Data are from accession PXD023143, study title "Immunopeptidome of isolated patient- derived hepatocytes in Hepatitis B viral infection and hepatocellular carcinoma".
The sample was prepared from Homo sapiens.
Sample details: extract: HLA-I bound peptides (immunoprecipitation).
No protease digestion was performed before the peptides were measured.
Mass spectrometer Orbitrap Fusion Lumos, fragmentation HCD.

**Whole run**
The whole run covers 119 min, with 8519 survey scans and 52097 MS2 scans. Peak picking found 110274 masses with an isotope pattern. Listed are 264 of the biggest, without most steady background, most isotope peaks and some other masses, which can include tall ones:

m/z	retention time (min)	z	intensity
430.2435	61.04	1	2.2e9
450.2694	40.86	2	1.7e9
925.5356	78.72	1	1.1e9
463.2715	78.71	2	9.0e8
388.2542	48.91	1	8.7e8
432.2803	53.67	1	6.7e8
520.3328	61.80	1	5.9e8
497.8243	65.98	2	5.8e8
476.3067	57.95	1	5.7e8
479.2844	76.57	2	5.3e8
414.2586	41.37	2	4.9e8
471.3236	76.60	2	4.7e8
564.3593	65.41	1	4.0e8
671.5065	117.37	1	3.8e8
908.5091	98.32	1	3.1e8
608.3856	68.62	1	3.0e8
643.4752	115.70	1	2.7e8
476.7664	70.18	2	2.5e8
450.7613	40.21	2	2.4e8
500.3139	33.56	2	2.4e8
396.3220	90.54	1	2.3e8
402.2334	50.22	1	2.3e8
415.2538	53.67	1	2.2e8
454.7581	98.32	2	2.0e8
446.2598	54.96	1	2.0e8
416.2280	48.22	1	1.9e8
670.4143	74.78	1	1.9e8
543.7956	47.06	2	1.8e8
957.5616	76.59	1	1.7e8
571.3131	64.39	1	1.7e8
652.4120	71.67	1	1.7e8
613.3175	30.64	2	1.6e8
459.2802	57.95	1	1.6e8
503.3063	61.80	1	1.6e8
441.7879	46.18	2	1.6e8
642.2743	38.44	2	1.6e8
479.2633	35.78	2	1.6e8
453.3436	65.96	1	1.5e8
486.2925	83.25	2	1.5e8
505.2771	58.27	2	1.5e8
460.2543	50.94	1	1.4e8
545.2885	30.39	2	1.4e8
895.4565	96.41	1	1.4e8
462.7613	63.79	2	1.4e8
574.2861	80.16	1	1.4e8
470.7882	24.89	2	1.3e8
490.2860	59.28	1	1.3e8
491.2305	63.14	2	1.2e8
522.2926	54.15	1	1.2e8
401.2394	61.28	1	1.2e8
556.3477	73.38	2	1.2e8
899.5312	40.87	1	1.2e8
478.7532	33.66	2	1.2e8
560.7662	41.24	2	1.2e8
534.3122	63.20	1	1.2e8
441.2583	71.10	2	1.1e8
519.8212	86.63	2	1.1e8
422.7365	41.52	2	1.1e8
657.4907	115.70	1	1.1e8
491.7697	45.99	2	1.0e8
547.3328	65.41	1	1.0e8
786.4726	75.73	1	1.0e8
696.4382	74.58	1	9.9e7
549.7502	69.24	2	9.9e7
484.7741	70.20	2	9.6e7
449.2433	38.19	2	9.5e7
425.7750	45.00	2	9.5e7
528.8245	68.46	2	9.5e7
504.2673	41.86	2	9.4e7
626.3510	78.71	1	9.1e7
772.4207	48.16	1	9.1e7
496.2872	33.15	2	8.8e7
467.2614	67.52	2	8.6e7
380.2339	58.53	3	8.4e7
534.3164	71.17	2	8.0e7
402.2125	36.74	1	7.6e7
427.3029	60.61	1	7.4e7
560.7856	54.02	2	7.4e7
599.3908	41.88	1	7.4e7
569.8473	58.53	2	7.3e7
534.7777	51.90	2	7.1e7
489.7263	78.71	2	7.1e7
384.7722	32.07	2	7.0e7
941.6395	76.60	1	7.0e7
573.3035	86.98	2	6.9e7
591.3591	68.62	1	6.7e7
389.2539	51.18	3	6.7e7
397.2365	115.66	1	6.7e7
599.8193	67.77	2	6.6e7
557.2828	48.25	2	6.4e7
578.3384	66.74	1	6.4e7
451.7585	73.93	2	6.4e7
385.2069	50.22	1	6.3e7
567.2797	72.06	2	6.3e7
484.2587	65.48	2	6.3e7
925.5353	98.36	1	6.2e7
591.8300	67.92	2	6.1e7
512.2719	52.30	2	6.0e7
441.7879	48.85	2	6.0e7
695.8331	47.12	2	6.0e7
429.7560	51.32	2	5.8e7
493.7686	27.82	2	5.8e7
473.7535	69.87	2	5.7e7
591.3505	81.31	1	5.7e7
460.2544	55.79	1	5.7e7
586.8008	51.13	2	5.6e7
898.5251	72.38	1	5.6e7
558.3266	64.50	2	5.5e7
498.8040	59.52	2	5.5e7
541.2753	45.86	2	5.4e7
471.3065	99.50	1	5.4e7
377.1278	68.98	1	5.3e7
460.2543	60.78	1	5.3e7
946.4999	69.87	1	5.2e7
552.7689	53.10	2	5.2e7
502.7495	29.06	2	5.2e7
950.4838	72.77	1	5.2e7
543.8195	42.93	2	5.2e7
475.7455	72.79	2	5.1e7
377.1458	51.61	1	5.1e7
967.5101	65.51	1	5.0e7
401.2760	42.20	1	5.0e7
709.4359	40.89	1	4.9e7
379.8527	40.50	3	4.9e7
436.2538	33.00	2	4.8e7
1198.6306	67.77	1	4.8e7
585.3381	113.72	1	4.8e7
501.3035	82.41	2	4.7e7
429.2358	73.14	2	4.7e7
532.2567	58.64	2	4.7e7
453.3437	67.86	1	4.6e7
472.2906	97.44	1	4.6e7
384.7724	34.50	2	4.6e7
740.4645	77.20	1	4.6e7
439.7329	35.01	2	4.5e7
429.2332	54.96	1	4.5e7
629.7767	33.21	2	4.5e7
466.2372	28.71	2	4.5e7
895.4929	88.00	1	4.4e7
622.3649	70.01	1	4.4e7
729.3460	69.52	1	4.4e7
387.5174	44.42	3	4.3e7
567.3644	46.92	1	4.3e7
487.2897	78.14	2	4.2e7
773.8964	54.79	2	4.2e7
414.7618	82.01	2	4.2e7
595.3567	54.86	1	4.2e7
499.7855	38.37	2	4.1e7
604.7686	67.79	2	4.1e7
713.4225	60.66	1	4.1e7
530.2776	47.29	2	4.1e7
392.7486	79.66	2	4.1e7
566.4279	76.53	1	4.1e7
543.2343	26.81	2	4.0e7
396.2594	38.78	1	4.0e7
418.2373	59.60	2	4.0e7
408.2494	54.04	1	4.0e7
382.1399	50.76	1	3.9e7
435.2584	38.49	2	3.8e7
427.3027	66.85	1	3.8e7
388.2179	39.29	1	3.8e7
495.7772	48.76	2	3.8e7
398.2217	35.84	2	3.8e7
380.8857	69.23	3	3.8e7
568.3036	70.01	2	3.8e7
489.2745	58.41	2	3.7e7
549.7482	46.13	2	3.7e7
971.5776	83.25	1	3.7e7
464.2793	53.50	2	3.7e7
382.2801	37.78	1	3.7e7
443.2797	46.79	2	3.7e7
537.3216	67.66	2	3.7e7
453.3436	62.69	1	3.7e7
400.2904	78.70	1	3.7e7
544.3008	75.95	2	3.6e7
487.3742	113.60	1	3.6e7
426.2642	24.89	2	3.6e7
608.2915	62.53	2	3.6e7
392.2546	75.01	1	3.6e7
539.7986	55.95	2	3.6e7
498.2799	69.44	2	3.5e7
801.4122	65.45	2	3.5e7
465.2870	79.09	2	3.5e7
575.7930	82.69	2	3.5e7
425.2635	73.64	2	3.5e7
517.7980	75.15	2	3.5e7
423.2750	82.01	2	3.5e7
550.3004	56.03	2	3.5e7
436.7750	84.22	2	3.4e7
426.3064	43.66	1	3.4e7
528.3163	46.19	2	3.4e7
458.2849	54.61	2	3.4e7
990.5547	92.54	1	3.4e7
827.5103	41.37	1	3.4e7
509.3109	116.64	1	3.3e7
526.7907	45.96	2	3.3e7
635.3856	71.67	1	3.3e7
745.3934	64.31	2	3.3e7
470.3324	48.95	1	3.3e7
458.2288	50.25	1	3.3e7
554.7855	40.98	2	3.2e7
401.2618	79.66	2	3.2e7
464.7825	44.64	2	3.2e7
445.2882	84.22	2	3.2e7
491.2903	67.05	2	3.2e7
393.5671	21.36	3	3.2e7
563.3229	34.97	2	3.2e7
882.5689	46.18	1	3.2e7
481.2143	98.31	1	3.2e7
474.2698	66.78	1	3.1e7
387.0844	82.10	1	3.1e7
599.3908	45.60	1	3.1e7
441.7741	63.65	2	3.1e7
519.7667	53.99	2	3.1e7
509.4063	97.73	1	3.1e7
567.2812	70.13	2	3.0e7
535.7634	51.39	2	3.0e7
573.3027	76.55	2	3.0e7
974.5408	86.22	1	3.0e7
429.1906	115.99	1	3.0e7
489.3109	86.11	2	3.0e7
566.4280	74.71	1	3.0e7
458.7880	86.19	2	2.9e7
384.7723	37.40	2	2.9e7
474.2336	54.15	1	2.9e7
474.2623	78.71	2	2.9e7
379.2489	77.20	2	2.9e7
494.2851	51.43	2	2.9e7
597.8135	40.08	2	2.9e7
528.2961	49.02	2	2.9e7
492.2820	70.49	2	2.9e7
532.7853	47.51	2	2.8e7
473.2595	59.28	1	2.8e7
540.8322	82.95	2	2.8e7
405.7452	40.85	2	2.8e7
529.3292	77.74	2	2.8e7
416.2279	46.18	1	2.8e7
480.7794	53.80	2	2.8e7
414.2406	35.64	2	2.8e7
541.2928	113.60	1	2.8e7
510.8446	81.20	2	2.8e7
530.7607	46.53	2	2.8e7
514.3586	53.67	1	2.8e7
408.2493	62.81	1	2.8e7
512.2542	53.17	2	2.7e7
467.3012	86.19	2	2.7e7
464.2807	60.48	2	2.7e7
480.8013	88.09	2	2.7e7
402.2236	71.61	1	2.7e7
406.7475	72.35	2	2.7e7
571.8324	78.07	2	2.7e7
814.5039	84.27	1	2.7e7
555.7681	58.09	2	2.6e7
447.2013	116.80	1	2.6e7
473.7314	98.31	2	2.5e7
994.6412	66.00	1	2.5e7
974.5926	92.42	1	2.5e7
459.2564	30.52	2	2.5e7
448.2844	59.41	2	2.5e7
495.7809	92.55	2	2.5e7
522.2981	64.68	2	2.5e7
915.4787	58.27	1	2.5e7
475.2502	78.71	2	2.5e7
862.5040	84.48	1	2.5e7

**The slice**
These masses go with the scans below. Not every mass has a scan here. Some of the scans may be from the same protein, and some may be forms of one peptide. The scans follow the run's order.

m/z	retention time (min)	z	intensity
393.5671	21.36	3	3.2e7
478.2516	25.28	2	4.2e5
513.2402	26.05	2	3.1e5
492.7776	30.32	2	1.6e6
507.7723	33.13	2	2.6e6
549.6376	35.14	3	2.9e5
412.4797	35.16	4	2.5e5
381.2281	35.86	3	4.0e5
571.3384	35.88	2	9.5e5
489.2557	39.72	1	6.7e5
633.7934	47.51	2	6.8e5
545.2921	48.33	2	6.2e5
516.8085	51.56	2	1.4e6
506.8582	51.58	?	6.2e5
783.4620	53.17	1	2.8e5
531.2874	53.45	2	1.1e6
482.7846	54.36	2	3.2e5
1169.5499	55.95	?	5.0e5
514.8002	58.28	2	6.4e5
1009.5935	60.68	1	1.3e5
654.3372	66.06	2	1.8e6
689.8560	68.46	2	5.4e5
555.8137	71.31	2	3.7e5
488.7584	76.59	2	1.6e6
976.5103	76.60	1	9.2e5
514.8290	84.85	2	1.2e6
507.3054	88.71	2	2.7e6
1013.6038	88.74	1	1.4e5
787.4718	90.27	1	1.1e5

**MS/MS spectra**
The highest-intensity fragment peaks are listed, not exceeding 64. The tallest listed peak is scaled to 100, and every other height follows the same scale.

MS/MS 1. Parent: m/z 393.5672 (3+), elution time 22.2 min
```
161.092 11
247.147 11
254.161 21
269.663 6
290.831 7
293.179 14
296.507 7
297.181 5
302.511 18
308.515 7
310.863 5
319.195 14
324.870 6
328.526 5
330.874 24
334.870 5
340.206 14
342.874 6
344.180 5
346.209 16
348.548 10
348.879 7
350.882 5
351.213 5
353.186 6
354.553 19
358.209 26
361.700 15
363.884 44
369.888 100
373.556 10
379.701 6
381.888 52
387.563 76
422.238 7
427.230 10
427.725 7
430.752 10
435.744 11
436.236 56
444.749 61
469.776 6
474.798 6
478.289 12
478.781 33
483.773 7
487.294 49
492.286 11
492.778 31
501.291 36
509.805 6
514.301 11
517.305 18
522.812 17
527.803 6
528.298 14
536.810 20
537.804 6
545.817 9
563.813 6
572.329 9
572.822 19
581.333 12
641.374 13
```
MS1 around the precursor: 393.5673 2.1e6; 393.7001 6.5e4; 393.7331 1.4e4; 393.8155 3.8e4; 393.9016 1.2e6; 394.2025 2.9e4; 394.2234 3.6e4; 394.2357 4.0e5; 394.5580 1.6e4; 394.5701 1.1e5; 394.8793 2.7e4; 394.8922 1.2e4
Fragment annotation: y2 = 161.09; b4^2+ = 269.66; y9^3+ = 350.88; y9^3+ isotope = 351.21; precursor-H2O^3+ = 387.56; b7-NH3^2+ = 444.75; b8-NH3^2+ = 501.29; b8^2+ = 509.81; y9-NH3^2+ = 517.31; b9-NH3^2+ = 536.81; y6 = 641.37
Call: QPRRPRNLAA [possible]
From: Solute carrier family 25 member 3 (SLC25A3, Q00325), if the peptide is right

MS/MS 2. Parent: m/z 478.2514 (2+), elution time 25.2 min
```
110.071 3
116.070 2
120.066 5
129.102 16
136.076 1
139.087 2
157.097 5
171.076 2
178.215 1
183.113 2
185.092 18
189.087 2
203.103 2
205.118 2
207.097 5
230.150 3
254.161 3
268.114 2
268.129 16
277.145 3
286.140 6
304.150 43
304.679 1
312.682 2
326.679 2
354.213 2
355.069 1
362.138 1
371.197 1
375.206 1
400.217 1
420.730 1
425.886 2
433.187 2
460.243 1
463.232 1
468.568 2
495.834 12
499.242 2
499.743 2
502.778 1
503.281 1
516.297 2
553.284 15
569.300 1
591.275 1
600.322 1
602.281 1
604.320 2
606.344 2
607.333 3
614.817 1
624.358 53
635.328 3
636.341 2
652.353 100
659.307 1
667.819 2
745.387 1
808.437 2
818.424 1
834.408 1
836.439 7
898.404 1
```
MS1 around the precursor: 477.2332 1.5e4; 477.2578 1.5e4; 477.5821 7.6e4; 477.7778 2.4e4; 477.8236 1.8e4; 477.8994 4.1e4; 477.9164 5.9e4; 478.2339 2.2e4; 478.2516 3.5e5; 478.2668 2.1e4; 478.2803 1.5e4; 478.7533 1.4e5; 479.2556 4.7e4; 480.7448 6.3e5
Fragment annotation: y1 = 120.07; internal GV-CO = 129.10; internal GV = 157.10; internal PS = 185.09; y2-H2O = 189.09; y2 = 207.10; b2 = 254.16; b5^2+ = 277.15; y3-H2O = 286.14; y3 = 304.15; b6^2+ = 326.68; b7^2+ = 375.21; y5 = 460.24; b5 = 553.28; a6 = 624.36; b6-NH3 = 635.33; b6 = 652.35; a8 = 808.44; b8-H2O = 818.42; b8 = 836.44
Call: RPNQGVPST [confident]
From: PDZ and LIM domain protein 5 (PDLIM5, Q96HC4)

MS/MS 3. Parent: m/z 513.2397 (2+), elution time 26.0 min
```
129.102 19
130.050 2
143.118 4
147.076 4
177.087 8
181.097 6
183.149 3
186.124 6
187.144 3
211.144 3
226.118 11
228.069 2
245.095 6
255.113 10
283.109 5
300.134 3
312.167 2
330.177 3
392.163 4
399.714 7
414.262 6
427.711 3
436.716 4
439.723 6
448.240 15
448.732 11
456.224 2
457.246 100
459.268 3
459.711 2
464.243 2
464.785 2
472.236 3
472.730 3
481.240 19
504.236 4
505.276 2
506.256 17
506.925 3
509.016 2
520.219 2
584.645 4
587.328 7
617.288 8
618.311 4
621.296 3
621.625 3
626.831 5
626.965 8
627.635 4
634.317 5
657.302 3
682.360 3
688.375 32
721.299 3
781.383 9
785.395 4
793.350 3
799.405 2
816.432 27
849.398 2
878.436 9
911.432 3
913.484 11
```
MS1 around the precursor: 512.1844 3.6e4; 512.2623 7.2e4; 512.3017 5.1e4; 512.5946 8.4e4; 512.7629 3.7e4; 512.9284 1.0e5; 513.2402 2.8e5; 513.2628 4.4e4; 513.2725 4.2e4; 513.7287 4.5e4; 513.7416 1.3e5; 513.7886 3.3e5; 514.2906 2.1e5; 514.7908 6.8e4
Fragment annotation: y2 = 177.09; b2-CH4SO = 181.10; b2 = 245.10; b3 = 392.16; y9^2+ = 439.72; b4-CH4SO = 456.22; b9-H2O^2+ = 459.71; precursor-CH4SO^2+ = 481.24; precursor-H2O^2+ = 504.24; y6 = 506.26; b4 = 520.22; y7-NH3 = 617.29; y7 = 634.32; b7-CH4SO = 657.30; b7 = 721.30; y8 = 781.38; b8-CH4SO = 785.40; b8 = 849.40; y9 = 878.44
Call: M(ox)PFQGSGKSA [confident]
From: Interleukin-4 receptor subunit alpha (IL4R, P24394)

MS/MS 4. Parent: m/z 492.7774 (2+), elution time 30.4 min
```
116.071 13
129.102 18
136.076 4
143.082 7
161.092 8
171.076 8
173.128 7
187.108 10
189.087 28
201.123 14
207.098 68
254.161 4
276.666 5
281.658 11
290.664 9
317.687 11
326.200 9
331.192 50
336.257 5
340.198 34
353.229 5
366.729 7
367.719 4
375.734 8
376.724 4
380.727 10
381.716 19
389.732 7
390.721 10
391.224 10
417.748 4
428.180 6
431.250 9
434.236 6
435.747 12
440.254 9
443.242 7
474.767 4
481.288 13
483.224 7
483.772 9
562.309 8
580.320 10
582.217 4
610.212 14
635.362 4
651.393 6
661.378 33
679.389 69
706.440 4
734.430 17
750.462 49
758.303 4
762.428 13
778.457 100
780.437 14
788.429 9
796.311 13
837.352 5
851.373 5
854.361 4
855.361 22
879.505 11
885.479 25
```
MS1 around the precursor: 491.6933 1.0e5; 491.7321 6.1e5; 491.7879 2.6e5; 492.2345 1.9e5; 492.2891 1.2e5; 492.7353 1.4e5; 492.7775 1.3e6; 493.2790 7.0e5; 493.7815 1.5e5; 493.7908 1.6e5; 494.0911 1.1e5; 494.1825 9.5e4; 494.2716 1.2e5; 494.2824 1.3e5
Fragment annotation: internal TV-CO = 173.13; y2-H2O = 189.09; internal TV = 201.12; y2 = 207.10; internal PR = 254.16; b6-H2O^2+ = 331.19; b6^2+ = 340.20; b3 = 353.23; b7-H2O^2+ = 380.73; b7^2+ = 389.73; b8-H2O^2+ = 431.25; y8-H2O^2+ = 434.24; b8^2+ = 440.25; y8^2+ = 443.24; b4 = 481.29; precursor-H2O^2+ = 483.77; internal PRQPT = 580.32; a6 = 651.39; b6-H2O = 661.38; b6 = 679.39; a7 = 750.46; b7 = 778.46; y7 = 788.43; b8 = 879.51; y8 = 885.48
Call: VPRQPTVTS [confident]
From: PDZ and LIM domain protein 5 (PDLIM5, Q96HC4)

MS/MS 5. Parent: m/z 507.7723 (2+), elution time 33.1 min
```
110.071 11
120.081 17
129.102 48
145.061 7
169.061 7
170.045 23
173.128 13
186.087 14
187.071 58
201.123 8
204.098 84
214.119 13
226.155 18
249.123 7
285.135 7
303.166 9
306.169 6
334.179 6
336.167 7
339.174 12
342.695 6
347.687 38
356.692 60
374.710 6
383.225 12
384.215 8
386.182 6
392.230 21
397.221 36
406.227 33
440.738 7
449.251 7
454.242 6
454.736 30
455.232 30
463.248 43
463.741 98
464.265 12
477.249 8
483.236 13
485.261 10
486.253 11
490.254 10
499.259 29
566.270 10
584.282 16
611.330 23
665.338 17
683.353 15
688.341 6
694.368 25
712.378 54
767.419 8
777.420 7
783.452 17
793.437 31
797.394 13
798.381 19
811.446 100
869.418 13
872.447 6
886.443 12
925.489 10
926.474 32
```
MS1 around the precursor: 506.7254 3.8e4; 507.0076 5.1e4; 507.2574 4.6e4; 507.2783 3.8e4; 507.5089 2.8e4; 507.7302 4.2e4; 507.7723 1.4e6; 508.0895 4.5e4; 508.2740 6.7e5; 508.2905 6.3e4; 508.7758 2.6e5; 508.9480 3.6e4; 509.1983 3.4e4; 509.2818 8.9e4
Fragment annotation: H immonium = 110.07; F immonium = 120.08; internal TV-CO = 173.13; y2-H2O = 186.09; y2-NH3 = 187.07; internal TV = 201.12; y2 = 204.10; internal VN = 214.12; b2 = 226.16; internal FT = 249.12; internal HF = 285.14; y3 = 303.17; b5^2+ = 306.17; internal PTH = 336.17; b6-H2O^2+ = 347.69; b6^2+ = 356.69; internal THF = 386.18; b7-H2O^2+ = 397.22; b7^2+ = 406.23; b8-H2O^2+ = 454.24; b8-NH3^2+ = 454.74; b8^2+ = 463.25; b4 = 464.27; internal PTHF = 483.24; precursor-NH3^2+ = 499.26; internal PTHFT = 584.28; b5 = 611.33; internal PTHFTV = 683.35; y6 = 688.34; b6-H2O = 694.37; b6 = 712.38; a7 = 783.45; b7-H2O = 793.44; b7 = 811.45; y8-NH3 = 869.42; y8 = 886.44; b8 = 925.49
Call: KPTHFTVNA [confident]
From: Filamin-A (FLNA, P21333)

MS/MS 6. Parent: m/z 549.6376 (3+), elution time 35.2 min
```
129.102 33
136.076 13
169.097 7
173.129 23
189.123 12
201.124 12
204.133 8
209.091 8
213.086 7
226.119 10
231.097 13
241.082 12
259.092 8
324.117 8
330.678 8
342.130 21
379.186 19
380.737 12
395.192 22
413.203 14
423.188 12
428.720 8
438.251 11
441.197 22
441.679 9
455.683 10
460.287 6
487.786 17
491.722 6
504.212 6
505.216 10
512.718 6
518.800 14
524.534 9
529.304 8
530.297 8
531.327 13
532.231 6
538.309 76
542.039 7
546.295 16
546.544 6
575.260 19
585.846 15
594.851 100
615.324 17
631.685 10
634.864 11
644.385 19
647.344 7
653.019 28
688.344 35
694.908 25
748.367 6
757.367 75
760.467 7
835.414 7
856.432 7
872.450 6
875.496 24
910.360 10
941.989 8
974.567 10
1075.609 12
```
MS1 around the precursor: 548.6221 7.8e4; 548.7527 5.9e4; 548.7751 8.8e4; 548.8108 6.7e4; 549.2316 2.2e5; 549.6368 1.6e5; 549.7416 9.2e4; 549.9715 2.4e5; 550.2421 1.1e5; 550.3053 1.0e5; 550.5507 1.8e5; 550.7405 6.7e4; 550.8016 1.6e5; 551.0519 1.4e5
Fragment annotation: y1-H2O = 129.10; internal TV-CO = 173.13; internal TV = 201.12; y2 = 204.13; a2 = 231.10; b2-H2O = 241.08; b2 = 259.09; b3-H2O = 342.13; y8^2+ = 380.74; y9^2+ = 438.25; b4-H2O = 441.20; y5 = 460.29; y10^2+ = 487.79; y11-H2O^2+ = 529.30; y6 = 531.33; y11^2+ = 538.31; y12-H2O^2+ = 585.85; y12^2+ = 594.85; y13^2+ = 644.39; y14^2+ = 694.91; y8 = 760.47; y9 = 875.50; y10 = 974.57; y11 = 1075.61
Call: EETVITVDTKAAGKGK [confident]
From: Filamin-A (FLNA, P21333)

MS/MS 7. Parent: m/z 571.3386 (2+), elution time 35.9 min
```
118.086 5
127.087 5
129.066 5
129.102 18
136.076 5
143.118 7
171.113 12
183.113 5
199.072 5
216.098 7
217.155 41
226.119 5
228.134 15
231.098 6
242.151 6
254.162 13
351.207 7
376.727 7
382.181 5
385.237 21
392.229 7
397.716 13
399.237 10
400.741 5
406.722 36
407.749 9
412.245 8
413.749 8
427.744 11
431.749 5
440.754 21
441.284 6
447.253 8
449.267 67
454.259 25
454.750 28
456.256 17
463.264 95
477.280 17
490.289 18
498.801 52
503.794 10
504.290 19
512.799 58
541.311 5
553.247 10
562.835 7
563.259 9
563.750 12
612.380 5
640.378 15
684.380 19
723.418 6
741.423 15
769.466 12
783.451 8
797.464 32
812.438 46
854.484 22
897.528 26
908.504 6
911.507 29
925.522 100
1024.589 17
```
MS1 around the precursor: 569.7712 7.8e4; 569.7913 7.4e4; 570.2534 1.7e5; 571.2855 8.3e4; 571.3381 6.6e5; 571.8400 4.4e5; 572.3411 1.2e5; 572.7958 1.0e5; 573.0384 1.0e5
Fragment annotation: y1 = 118.09; internal GA = 129.07; internal IG-CO = 143.12; internal IG = 171.11; internal SQ = 216.10; y2 = 217.16; internal GAV = 228.13; internal QI = 242.15; b2 = 254.16; b7^2+ = 399.24; b8^2+ = 427.74; b9-H2O^2+ = 454.26; b9-NH3^2+ = 454.75; b9^2+ = 463.26; b10-H2O^2+ = 503.79; b10-NH3^2+ = 504.29; b10^2+ = 512.80; b6 = 684.38; a7 = 769.47; b7 = 797.46; b8 = 854.48; a9 = 897.53; b9 = 925.52; b10 = 1024.59
Call: RPKSSQIGAVV [confident]
From: Pyridoxine-5'-phosphate oxidase (PNPO, Q9NVS9)

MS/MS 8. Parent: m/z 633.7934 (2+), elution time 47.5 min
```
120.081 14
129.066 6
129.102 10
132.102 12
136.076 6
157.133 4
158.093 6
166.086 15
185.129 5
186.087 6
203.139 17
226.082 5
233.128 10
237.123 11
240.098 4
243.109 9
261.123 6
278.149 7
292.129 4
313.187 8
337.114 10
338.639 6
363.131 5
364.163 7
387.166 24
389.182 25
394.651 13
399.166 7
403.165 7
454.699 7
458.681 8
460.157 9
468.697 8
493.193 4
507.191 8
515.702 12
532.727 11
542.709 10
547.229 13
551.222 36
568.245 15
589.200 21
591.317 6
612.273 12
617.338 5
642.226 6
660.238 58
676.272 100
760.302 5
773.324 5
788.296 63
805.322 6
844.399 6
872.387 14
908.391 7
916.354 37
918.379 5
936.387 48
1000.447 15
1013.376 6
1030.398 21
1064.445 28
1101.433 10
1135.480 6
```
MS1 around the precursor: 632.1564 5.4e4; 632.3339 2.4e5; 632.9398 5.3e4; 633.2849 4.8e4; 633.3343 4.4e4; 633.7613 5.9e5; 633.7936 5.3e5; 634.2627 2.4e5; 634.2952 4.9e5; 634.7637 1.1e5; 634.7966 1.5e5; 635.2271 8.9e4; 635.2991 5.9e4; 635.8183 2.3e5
Fragment annotation: y1 = 132.10; Y immonium = 136.08; y2-H2O = 185.13; y2 = 203.14; y3-H2O = 313.19; b5^2+ = 338.64; b6^2+ = 387.17; internal PYQ = 389.18; b7^2+ = 468.70; b8^2+ = 532.73; b4 = 547.23; b9^2+ = 568.25; y5 = 591.32; b5-CH4SO = 612.27; b5 = 676.27; b6 = 773.32; b7-CH4SO = 872.39; a7 = 908.39; b7-H2O = 918.38; b7 = 936.39; b8-CH4SO = 1000.45; b8 = 1064.45; b9 = 1135.48
Call: RM(ox)QDEPYQAL [confident]
From: Exocyst complex component 3-like protein 2 (EXOC3L2, Q2M3D2)

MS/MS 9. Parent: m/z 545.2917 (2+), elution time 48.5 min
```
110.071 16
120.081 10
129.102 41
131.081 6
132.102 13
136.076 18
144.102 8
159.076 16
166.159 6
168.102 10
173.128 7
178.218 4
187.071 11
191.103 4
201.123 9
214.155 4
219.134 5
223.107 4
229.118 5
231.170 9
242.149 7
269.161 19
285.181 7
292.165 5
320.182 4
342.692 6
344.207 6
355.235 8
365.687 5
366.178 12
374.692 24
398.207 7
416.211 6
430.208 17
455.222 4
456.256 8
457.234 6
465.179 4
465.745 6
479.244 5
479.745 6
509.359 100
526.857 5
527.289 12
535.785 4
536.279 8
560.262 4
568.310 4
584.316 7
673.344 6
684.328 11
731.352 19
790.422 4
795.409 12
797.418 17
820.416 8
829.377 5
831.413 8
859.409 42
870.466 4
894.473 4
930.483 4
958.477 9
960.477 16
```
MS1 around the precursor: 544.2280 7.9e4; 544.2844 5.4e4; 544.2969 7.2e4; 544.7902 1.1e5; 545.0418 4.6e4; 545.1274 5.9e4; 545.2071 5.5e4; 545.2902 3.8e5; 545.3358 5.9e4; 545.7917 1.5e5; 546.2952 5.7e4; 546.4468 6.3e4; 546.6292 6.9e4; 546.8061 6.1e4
Fragment annotation: y1 = 132.10; a2 = 159.08; b2 = 187.07; y2 = 231.17; b6^2+ = 366.18; b7^2+ = 430.21; b4 = 456.26; b8^2+ = 479.75; internal RQM(ox)Q = 560.26; b5 = 584.32; b6 = 731.35; y6 = 790.42; b7-CH4SO = 795.41; a7 = 831.41; b7 = 859.41; b8-CH4SO = 894.47; a8 = 930.48; b8 = 958.48
Call: DALRQM(ox)QVL [confident]
From: Signal transducer and activator of transcription 5A (STAT5A, P42229)
Probable co-eluting peptide: KYLSDNVHL (2+), giving y2 = 269.16; b2 = 292.17; y6 = 684.33; y7 = 797.42; b7 = 820.42; y8 = 960.48

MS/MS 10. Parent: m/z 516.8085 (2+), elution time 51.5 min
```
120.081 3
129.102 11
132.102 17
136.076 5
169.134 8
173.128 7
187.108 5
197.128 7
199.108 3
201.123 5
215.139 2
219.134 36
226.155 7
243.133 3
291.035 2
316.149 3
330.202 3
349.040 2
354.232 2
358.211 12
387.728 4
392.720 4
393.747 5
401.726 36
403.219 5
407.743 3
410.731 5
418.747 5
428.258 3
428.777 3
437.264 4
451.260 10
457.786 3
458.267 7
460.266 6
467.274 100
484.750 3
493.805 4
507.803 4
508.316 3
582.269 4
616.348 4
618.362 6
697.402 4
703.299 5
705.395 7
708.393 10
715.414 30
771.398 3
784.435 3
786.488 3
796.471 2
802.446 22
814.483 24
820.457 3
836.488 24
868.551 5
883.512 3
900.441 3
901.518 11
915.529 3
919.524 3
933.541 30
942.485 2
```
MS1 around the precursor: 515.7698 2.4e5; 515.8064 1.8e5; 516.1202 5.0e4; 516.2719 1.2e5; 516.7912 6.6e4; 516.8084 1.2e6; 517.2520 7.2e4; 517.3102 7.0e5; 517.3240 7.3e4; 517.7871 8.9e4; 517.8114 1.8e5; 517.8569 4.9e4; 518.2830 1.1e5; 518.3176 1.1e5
Fragment annotation: F immonium = 120.08; y1 = 132.10; a2 = 169.13; internal VS = 187.11; b2 = 197.13; y2-H2O = 201.12; y2 = 219.13; internal PK = 226.16; b6^2+ = 358.21; b7^2+ = 407.74; y7^2+ = 418.75; b8^2+ = 451.26; y8-H2O^2+ = 458.27; y8^2+ = 467.27; precursor-H2O^2+ = 507.80; internal PKKFD = 616.35; b6-H2O = 697.40; y6 = 708.39; b6 = 715.41; a7 = 786.49; b7-H2O = 796.47; b7 = 814.48; y7 = 836.49; b8-H2O = 883.51; b8 = 901.52; y8-H2O = 915.53; y8 = 933.54
Call: VPKKFDVSI [confident]
From: Ubiquitin carboxyl-terminal hydrolase 13 (USP13, Q92995)

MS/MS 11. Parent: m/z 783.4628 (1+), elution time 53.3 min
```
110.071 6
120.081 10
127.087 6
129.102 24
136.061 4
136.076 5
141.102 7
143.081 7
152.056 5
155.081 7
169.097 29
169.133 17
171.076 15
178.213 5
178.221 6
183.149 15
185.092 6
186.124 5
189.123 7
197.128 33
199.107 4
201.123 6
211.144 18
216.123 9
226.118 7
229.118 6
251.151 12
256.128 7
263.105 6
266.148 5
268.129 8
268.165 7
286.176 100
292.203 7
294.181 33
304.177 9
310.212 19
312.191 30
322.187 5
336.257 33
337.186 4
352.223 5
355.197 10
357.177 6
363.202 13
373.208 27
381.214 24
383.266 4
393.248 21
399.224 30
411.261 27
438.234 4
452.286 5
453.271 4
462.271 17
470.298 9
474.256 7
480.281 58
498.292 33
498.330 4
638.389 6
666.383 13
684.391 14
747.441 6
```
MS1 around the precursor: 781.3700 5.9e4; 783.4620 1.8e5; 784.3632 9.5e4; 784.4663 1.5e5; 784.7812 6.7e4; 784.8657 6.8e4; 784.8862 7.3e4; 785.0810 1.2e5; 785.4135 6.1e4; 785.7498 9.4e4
Fragment annotation: internal PA-CO = 141.10; internal PA = 169.10; a2 = 169.13; internal PI-CO = 183.15; internal SP = 185.09; y2 = 189.12; b2 = 197.13; internal PI = 211.14; internal SPA = 256.13; y3-H2O = 268.17; y3 = 286.18; internal PIT-H2O = 294.18; b3 = 310.21; internal PIT = 312.19; y4-H2O = 355.20; internal TSPA = 357.18; y4 = 373.21; a4 = 383.27; b4-H2O = 393.25; internal PITS = 399.22; b4 = 411.26; a5 = 470.30; y5 = 474.26; b5-H2O = 480.28; b5 = 498.29; a7 = 638.39; b7 = 666.38; y7 = 684.39
Call: VPITSPAV [confident]
From: PDZ and LIM domain protein 5 (PDLIM5, Q96HC4)

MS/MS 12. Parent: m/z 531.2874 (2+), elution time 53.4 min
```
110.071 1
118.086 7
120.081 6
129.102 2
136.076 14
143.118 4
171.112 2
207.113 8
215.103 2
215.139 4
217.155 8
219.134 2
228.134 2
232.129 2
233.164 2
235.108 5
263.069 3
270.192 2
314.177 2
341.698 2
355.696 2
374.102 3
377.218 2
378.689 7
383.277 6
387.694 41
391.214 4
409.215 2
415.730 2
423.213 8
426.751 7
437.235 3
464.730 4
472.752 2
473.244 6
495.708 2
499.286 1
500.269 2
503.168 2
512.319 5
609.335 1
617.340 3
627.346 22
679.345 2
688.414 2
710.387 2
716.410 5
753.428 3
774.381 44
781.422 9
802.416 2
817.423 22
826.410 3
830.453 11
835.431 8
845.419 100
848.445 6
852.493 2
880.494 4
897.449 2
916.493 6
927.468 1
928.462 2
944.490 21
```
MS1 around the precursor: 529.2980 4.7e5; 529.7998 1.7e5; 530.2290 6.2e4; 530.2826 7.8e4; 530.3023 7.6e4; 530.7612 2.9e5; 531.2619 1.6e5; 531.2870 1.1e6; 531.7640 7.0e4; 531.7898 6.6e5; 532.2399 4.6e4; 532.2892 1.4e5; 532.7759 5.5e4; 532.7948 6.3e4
Fragment annotation: y1 = 118.09; internal AV-CO = 143.12; internal AV = 171.11; y2 = 217.16; internal DM(ox) = 263.07; b2 = 270.19; b5^2+ = 314.18; b6-H2O^2+ = 378.69; b3 = 383.28; b6^2+ = 387.69; b7^2+ = 423.21; b8^2+ = 472.75; precursor-CH4SO^2+ = 499.29; b4 = 512.32; b5-H2O = 609.34; b5 = 627.35; b6-CH4SO = 710.39; b6 = 774.38; b7-CH4SO = 781.42; a7 = 817.42; b7 = 845.42; b8-CH4SO = 880.49; a8 = 916.49; b8-NH3 = 927.47; b8 = 944.49
Call: RLLEDM(ox)AVV [confident]
From: Exocyst complex component 3-like protein 2 (EXOC3L2, Q2M3D2)

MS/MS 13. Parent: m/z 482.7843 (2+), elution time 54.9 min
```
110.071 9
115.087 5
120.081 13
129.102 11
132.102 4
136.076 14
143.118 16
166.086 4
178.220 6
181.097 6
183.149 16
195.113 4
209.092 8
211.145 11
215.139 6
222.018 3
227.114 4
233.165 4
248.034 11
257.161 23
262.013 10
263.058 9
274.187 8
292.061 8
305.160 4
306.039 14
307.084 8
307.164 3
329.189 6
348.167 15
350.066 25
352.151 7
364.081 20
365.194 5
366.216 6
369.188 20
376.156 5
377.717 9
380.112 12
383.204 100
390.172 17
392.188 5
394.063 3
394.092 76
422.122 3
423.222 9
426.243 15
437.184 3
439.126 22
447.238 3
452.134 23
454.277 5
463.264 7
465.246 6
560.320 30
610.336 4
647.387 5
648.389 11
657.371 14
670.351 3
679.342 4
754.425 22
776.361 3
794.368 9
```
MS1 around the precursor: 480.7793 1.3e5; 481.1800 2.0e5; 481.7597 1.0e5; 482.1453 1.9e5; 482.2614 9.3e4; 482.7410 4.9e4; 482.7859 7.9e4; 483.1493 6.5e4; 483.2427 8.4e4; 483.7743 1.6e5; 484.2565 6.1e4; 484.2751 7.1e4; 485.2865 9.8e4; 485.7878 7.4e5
Fragment annotation: H immonium = 110.07; y1 = 132.10; a2 = 183.15; b2 = 211.15; y6^2+ = 329.19; y3 = 366.22; y7^2+ = 377.72; y8^2+ = 426.24; y4 = 463.26; y5 = 560.32; y6 = 657.37; y7 = 754.43
Call: LPPPPPPHL [probable]
From: Protein CASC3 (CASC3, O15234)

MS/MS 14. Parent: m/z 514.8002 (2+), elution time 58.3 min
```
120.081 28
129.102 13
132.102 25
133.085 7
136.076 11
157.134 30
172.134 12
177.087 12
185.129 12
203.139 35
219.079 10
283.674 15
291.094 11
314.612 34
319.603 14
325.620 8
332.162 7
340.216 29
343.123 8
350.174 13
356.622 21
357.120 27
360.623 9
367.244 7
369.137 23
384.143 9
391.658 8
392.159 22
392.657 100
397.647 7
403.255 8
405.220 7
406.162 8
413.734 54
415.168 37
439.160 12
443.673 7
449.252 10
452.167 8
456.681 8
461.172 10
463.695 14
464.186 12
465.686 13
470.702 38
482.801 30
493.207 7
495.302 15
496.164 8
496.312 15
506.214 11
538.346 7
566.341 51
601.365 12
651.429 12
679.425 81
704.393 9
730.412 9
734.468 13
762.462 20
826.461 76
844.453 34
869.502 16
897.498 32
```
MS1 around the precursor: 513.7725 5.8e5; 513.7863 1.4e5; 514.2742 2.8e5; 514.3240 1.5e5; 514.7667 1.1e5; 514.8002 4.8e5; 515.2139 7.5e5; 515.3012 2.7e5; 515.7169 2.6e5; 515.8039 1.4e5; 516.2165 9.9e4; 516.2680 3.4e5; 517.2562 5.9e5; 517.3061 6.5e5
Fragment annotation: y1 = 132.10; y2-H2O = 185.13; y2 = 203.14; b5^2+ = 283.67; y3-H2O = 332.16; b6^2+ = 340.22; y3 = 350.17; b3 = 367.24; b7-NH3^2+ = 405.22; b7^2+ = 413.73; b8^2+ = 449.25; precursor-CH4SO^2+ = 482.80; b4 = 495.30; a5 = 538.35; b5 = 566.34; a6 = 651.43; b6 = 679.43; b7-CH4SO = 762.46; b7 = 826.46; a8 = 869.50; b8 = 897.50
Call: RPIQALM(ox)AI [confident]
From: ER membrane protein complex subunit 4 (EMC4, Q5J8M3)

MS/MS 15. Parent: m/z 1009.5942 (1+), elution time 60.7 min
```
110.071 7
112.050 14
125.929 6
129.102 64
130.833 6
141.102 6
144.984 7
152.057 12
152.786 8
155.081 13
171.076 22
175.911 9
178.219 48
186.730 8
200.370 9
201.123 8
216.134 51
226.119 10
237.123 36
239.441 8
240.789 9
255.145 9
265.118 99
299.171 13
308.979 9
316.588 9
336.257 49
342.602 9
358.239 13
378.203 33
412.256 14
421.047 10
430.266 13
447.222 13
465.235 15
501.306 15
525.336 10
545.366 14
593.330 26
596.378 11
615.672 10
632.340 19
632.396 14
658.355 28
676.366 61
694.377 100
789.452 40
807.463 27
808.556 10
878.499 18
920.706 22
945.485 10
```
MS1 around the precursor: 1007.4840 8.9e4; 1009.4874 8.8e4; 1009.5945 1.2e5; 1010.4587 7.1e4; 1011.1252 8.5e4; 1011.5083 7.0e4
Fragment annotation: internal IS = 201.12; internal SK = 216.13; a2 = 237.12; b2 = 265.12; b3 = 378.20; internal ISKT = 430.27; b4-H2O = 447.22; b4 = 465.24; y5 = 545.37; b5 = 593.33; y6 = 632.40; b6-H2O = 676.37; b6 = 694.38; b7-H2O = 789.45; b7 = 807.46; b8 = 878.50
Call: TYISKTIAL [confident]
From: Exocyst complex component 3-like protein 2 (EXOC3L2, Q2M3D2)

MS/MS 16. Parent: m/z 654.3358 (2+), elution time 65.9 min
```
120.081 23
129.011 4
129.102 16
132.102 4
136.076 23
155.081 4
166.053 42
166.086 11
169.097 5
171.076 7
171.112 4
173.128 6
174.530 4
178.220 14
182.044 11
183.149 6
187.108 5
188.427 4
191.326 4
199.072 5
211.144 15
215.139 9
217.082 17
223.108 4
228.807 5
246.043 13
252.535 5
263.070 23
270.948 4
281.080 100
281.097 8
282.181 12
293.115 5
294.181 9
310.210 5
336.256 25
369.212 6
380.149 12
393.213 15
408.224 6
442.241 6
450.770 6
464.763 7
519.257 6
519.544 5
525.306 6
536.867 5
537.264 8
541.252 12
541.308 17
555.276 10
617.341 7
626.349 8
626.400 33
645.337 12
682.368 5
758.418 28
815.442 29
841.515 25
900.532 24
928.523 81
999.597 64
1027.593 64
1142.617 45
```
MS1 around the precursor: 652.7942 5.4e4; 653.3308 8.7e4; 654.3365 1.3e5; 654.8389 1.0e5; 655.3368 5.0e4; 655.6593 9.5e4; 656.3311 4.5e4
Fragment annotation: Y immonium = 136.08; y1 = 166.05; internal LG = 171.11; y2-CH4SO = 217.08; y2-H2O = 263.07; y2 = 281.08; y3 = 380.15; b7^2+ = 408.22; b8^2+ = 464.76; a5 = 617.34; b5 = 645.34; b6 = 758.42; b7 = 815.44; a8 = 900.53; b8 = 928.52; a9 = 999.60; b9 = 1027.59; b10 = 1142.62
Call: YPREVLGLVDM(ox) [probable]
From: Exocyst complex component 3-like protein 2 (EXOC3L2, Q2M3D2)

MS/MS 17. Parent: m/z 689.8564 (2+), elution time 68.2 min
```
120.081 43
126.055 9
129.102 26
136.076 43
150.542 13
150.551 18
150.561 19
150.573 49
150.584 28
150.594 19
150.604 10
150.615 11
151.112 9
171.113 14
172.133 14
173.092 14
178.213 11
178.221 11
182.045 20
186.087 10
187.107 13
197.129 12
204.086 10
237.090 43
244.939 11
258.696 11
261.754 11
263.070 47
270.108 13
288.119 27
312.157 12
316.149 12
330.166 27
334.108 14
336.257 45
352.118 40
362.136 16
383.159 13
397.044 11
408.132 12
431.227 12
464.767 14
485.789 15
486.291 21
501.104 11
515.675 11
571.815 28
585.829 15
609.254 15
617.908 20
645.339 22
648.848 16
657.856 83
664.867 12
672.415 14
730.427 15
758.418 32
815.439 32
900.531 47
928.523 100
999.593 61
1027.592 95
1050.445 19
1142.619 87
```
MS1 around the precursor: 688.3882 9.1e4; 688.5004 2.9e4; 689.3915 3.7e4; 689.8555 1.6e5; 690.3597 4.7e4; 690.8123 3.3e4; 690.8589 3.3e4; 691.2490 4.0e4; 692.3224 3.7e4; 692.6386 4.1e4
Compared with scan 16, this peptide measures about 71.04 Da heavier. Recurring here: scan 16's b5, b6, b7, b8, b8^2+, b9 and b10. Moved by the same mass: scan 16's y1 to 237.09 (y2 here), y2 to 352.12 (y3 here).
Fragment annotation: Y immonium = 136.08; y2-CH4SO = 173.09; y2 = 237.09; y3-CH4SO = 288.12; y3-H2O = 334.11; y3 = 352.12; internal VDM(ox) = 362.14; b8^2+ = 464.77; b10^2+ = 571.82; b5 = 645.34; precursor-CH4SO^2+ = 657.86; a6 = 730.43; b6 = 758.42; b7 = 815.44; a8 = 900.53; b8 = 928.52; a9 = 999.59; b9 = 1027.59; b10 = 1142.62
Call: YPREVLGLVDM(ox)A [confident]
From: Exocyst complex component 3-like protein 2 (EXOC3L2, Q2M3D2)

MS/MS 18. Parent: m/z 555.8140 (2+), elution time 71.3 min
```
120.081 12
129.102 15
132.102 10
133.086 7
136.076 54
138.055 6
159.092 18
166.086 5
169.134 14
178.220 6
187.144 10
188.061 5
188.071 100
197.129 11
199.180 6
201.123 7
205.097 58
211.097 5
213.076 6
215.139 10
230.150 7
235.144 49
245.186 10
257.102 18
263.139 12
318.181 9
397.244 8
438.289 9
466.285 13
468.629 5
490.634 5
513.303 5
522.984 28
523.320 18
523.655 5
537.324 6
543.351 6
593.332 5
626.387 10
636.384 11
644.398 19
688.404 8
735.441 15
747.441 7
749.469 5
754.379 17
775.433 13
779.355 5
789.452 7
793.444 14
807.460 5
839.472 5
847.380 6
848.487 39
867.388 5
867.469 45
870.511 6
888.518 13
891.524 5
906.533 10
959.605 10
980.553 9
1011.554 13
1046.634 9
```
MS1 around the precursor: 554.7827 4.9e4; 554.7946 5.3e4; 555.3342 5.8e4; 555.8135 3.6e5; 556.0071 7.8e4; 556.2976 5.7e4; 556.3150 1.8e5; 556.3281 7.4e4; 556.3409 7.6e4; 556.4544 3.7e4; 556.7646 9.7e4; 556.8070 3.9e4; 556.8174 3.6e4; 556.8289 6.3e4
Fragment annotation: Y immonium = 136.08; W immonium = 159.09; y1 = 205.10; a2 = 235.14; b2 = 263.14; y2 = 318.18; b5 = 593.33; b6-H2O = 688.40; y6 = 747.44; b7-H2O = 775.43; b7 = 793.44; y7 = 848.49; b8-H2O = 888.52; b8 = 906.53; y8 = 1011.55
Call: VYTKTISLW [confident]
From: Phosphatidylinositol-3-phosphate phosphatase MTMR1 (MTMR1, Q13613)

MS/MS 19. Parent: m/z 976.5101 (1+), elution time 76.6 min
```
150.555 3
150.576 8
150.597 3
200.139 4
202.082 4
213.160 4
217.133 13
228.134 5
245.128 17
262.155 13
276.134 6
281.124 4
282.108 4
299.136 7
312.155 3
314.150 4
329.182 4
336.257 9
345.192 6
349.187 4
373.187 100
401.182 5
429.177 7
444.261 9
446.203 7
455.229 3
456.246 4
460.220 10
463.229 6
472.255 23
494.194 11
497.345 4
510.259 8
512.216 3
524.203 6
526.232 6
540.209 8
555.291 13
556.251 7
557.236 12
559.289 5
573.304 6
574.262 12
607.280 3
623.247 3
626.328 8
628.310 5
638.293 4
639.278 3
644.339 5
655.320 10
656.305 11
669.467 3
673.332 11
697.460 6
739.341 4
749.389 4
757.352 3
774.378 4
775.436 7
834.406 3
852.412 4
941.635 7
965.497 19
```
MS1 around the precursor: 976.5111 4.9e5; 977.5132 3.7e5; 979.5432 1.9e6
Fragment annotation: b2 = 202.08; b3 = 299.14; b4-NH3 = 429.18; b4 = 446.20; b5-H2O = 556.25; b5-NH3 = 557.24; b5 = 574.26; b6-H2O = 655.32; b6-NH3 = 656.31; b6 = 673.33; b7-NH3 = 757.35; b7 = 774.38; y7 = 775.44
Call: NSPFQVTAL [confident]
From: Filamin-A (FLNA, P21333)

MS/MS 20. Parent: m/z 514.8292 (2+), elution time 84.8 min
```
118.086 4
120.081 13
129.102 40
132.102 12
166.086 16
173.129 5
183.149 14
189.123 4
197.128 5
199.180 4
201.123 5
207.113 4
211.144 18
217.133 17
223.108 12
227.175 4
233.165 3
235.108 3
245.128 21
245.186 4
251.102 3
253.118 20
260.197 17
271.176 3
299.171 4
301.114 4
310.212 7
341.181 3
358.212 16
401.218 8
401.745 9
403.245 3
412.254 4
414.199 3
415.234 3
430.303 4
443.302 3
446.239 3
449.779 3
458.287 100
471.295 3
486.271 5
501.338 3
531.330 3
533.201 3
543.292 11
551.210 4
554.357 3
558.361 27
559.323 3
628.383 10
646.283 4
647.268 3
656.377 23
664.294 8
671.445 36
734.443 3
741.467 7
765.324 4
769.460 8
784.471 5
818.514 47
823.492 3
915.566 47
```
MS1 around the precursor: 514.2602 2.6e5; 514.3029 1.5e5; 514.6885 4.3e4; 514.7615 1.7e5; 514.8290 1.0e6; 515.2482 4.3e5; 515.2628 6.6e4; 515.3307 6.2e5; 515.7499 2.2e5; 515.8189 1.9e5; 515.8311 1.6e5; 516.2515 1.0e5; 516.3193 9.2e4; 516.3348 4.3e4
Fragment annotation: F immonium = 120.08; y1 = 132.10; a2 = 183.15; b2 = 211.14; internal PF-CO = 217.13; internal PF = 245.13; y2 = 260.20; internal LGAG = 299.17; b3 = 358.21; internal PFLG = 415.23; y4 = 430.30; a4 = 443.30; y9^2+ = 458.29; b4 = 471.30; internal PFLGA = 486.27; y5 = 501.34; internal PFLGAG = 543.29; y6 = 558.36; a7 = 628.38; b7 = 656.38; y7 = 671.45; a8 = 741.47; b8 = 769.46; y8 = 818.51; y9 = 915.57
Call: IPFLGAGIKI [confident]
From: Dedicator of cytokinesis protein 2 (DOCK2, Q92608)

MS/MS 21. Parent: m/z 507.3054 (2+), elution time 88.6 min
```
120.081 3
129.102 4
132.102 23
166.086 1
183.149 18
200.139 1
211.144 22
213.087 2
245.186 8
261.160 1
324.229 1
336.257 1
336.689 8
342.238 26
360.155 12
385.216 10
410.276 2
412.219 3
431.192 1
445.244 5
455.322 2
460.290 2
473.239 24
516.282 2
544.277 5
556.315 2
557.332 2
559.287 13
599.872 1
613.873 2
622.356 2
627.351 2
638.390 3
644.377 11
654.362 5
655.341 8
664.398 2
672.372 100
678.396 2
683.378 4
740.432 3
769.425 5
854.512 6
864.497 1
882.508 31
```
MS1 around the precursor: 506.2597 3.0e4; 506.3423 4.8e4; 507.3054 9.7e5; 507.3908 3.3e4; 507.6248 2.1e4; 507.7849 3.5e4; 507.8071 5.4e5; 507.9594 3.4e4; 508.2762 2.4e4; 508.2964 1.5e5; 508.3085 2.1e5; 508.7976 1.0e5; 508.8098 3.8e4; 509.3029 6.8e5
Fragment annotation: F immonium = 120.08; y1 = 132.10; internal LP-CO = 183.15; b2 = 200.14; internal LP = 211.14; internal PD = 213.09; y2 = 245.19; internal FL = 261.16; y3-H2O = 324.23; b6^2+ = 336.69; y3 = 342.24; internal PDF = 360.16; b7^2+ = 385.22; b4 = 412.22; internal APDF = 431.19; y4 = 455.32; internal PDFL = 473.24; b5 = 559.29; a6 = 644.38; b6-H2O = 654.36; b6-NH3 = 655.34; b6 = 672.37; internal PDFLPL = 683.38; b7 = 769.43; a8 = 854.51; b8-H2O = 864.50; b8 = 882.51
Call: KAPDFLPLL [confident]
From: Protein XRP2 (RP2, O75695)

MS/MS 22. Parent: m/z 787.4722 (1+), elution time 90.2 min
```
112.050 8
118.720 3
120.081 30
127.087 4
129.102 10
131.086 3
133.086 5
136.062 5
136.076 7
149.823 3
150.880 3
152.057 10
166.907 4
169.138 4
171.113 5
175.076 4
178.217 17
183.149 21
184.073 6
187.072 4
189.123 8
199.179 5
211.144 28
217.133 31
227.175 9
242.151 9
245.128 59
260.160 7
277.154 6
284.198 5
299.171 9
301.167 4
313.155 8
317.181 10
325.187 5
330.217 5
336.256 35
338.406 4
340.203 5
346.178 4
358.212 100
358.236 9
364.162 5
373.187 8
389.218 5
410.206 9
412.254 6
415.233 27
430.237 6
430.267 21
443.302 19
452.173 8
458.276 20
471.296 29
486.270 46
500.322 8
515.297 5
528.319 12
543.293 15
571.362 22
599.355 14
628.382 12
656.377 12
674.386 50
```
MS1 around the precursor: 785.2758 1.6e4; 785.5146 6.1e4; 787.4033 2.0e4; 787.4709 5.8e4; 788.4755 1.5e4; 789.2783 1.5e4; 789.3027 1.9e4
Compared with scan 20, this peptide measures about 241.18 Da lighter. Recurring here: scan 20's b2, b3, b4 and b7. Shifted by that mass: that scan's y4 to 189.12 (y2 here), y5 to 260.16 (y3 here), y6 to 317.18 (y4 here), y7 to 430.27 (y5 here), y9 to 674.39 (y7 here).
Fragment annotation: F immonium = 120.08; y2-H2O = 171.11; a2 = 183.15; y2 = 189.12; b2 = 211.14; y3-H2O = 242.15; y3 = 260.16; y4-H2O = 299.17; y4 = 317.18; a3 = 330.22; b3 = 358.21; internal FLGA = 389.22; internal PFLG = 415.23; y5 = 430.27; a4 = 443.30; b4 = 471.30; internal PFLGA = 486.27; a5 = 500.32; b5 = 528.32; internal PFLGAG = 543.29; a6 = 571.36; b6 = 599.36; a7 = 628.38; b7 = 656.38; y7 = 674.39
Call: IPFLGAGI [confident]
From: Dedicator of cytokinesis protein 2 (DOCK2, Q92608)

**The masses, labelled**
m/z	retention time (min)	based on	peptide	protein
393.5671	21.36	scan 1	QPRRPRNLAA (uncertain)	SLC25A3, if the peptide is right
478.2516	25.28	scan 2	RPNQGVPST	PDLIM5
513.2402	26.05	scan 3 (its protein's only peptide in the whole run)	M(ox)PFQGSGKSA	IL4R (rests on one peptide)
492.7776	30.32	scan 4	VPRQPTVTS	PDLIM5
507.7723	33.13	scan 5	KPTHFTVNA	FLNA
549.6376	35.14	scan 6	EETVITVDTKAAGKGK	FLNA
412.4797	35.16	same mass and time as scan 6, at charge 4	EETVITVDTKAAGKGK	FLNA
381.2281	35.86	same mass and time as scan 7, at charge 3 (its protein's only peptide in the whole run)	RPKSSQIGAVV	PNPO (rests on one peptide)
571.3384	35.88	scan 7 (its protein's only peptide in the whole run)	RPKSSQIGAVV	PNPO (rests on one peptide)
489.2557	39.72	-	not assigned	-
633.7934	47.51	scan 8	RM(ox)QDEPYQAL	EXOC3L2
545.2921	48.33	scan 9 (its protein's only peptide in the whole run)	DALRQM(ox)QVL	STAT5A (rests on one peptide)
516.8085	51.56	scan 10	VPKKFDVSI	USP13
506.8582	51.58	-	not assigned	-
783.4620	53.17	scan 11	VPITSPAV	PDLIM5
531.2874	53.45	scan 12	RLLEDM(ox)AVV	EXOC3L2
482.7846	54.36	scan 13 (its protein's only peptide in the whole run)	LPPPPPPHL	CASC3 (rests on one peptide)
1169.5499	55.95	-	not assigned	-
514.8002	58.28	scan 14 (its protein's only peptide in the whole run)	RPIQALM(ox)AI	EMC4 (rests on one peptide)
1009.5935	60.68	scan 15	TYISKTIAL	EXOC3L2
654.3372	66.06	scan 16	YPREVLGLVDM(ox)	EXOC3L2
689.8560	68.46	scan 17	YPREVLGLVDM(ox)A	EXOC3L2
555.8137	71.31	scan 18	VYTKTISLW	MTMR1
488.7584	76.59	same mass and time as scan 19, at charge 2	NSPFQVTAL	FLNA
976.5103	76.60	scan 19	NSPFQVTAL	FLNA
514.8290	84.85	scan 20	IPFLGAGIKI	DOCK2
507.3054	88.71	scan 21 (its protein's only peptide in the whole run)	KAPDFLPLL	RP2 (rests on one peptide)
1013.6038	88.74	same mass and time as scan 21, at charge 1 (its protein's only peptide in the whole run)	KAPDFLPLL	RP2 (rests on one peptide)
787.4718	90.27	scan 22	IPFLGAGI	DOCK2

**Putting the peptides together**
- Scans 2, 4 and 11: 3 peptides of PDZ and LIM domain protein 5 (PDLIM5, Q96HC4). These scans cover residues 107-114, 203-211 and 365-373 of its 596 residues.
- Scans 5, 6 and 19: 3 peptides of Filamin-A (FLNA, P21333). These scans cover residues 891-899, 1668-1683 and 1733-1741 of its 2647 residues.
- Scans 8, 12, 15, 16 and 17: 5 peptides of Exocyst complex component 3-like protein 2 (EXOC3L2, Q2M3D2). These scans cover residues 322-330, 384-395, 512-520 and 607-616 of its 802 residues.
- Scans 20 and 22: 2 peptides of Dedicator of cytokinesis protein 2 (DOCK2, Q92608). These scans cover residues 1577-1586 of its 1830 residues.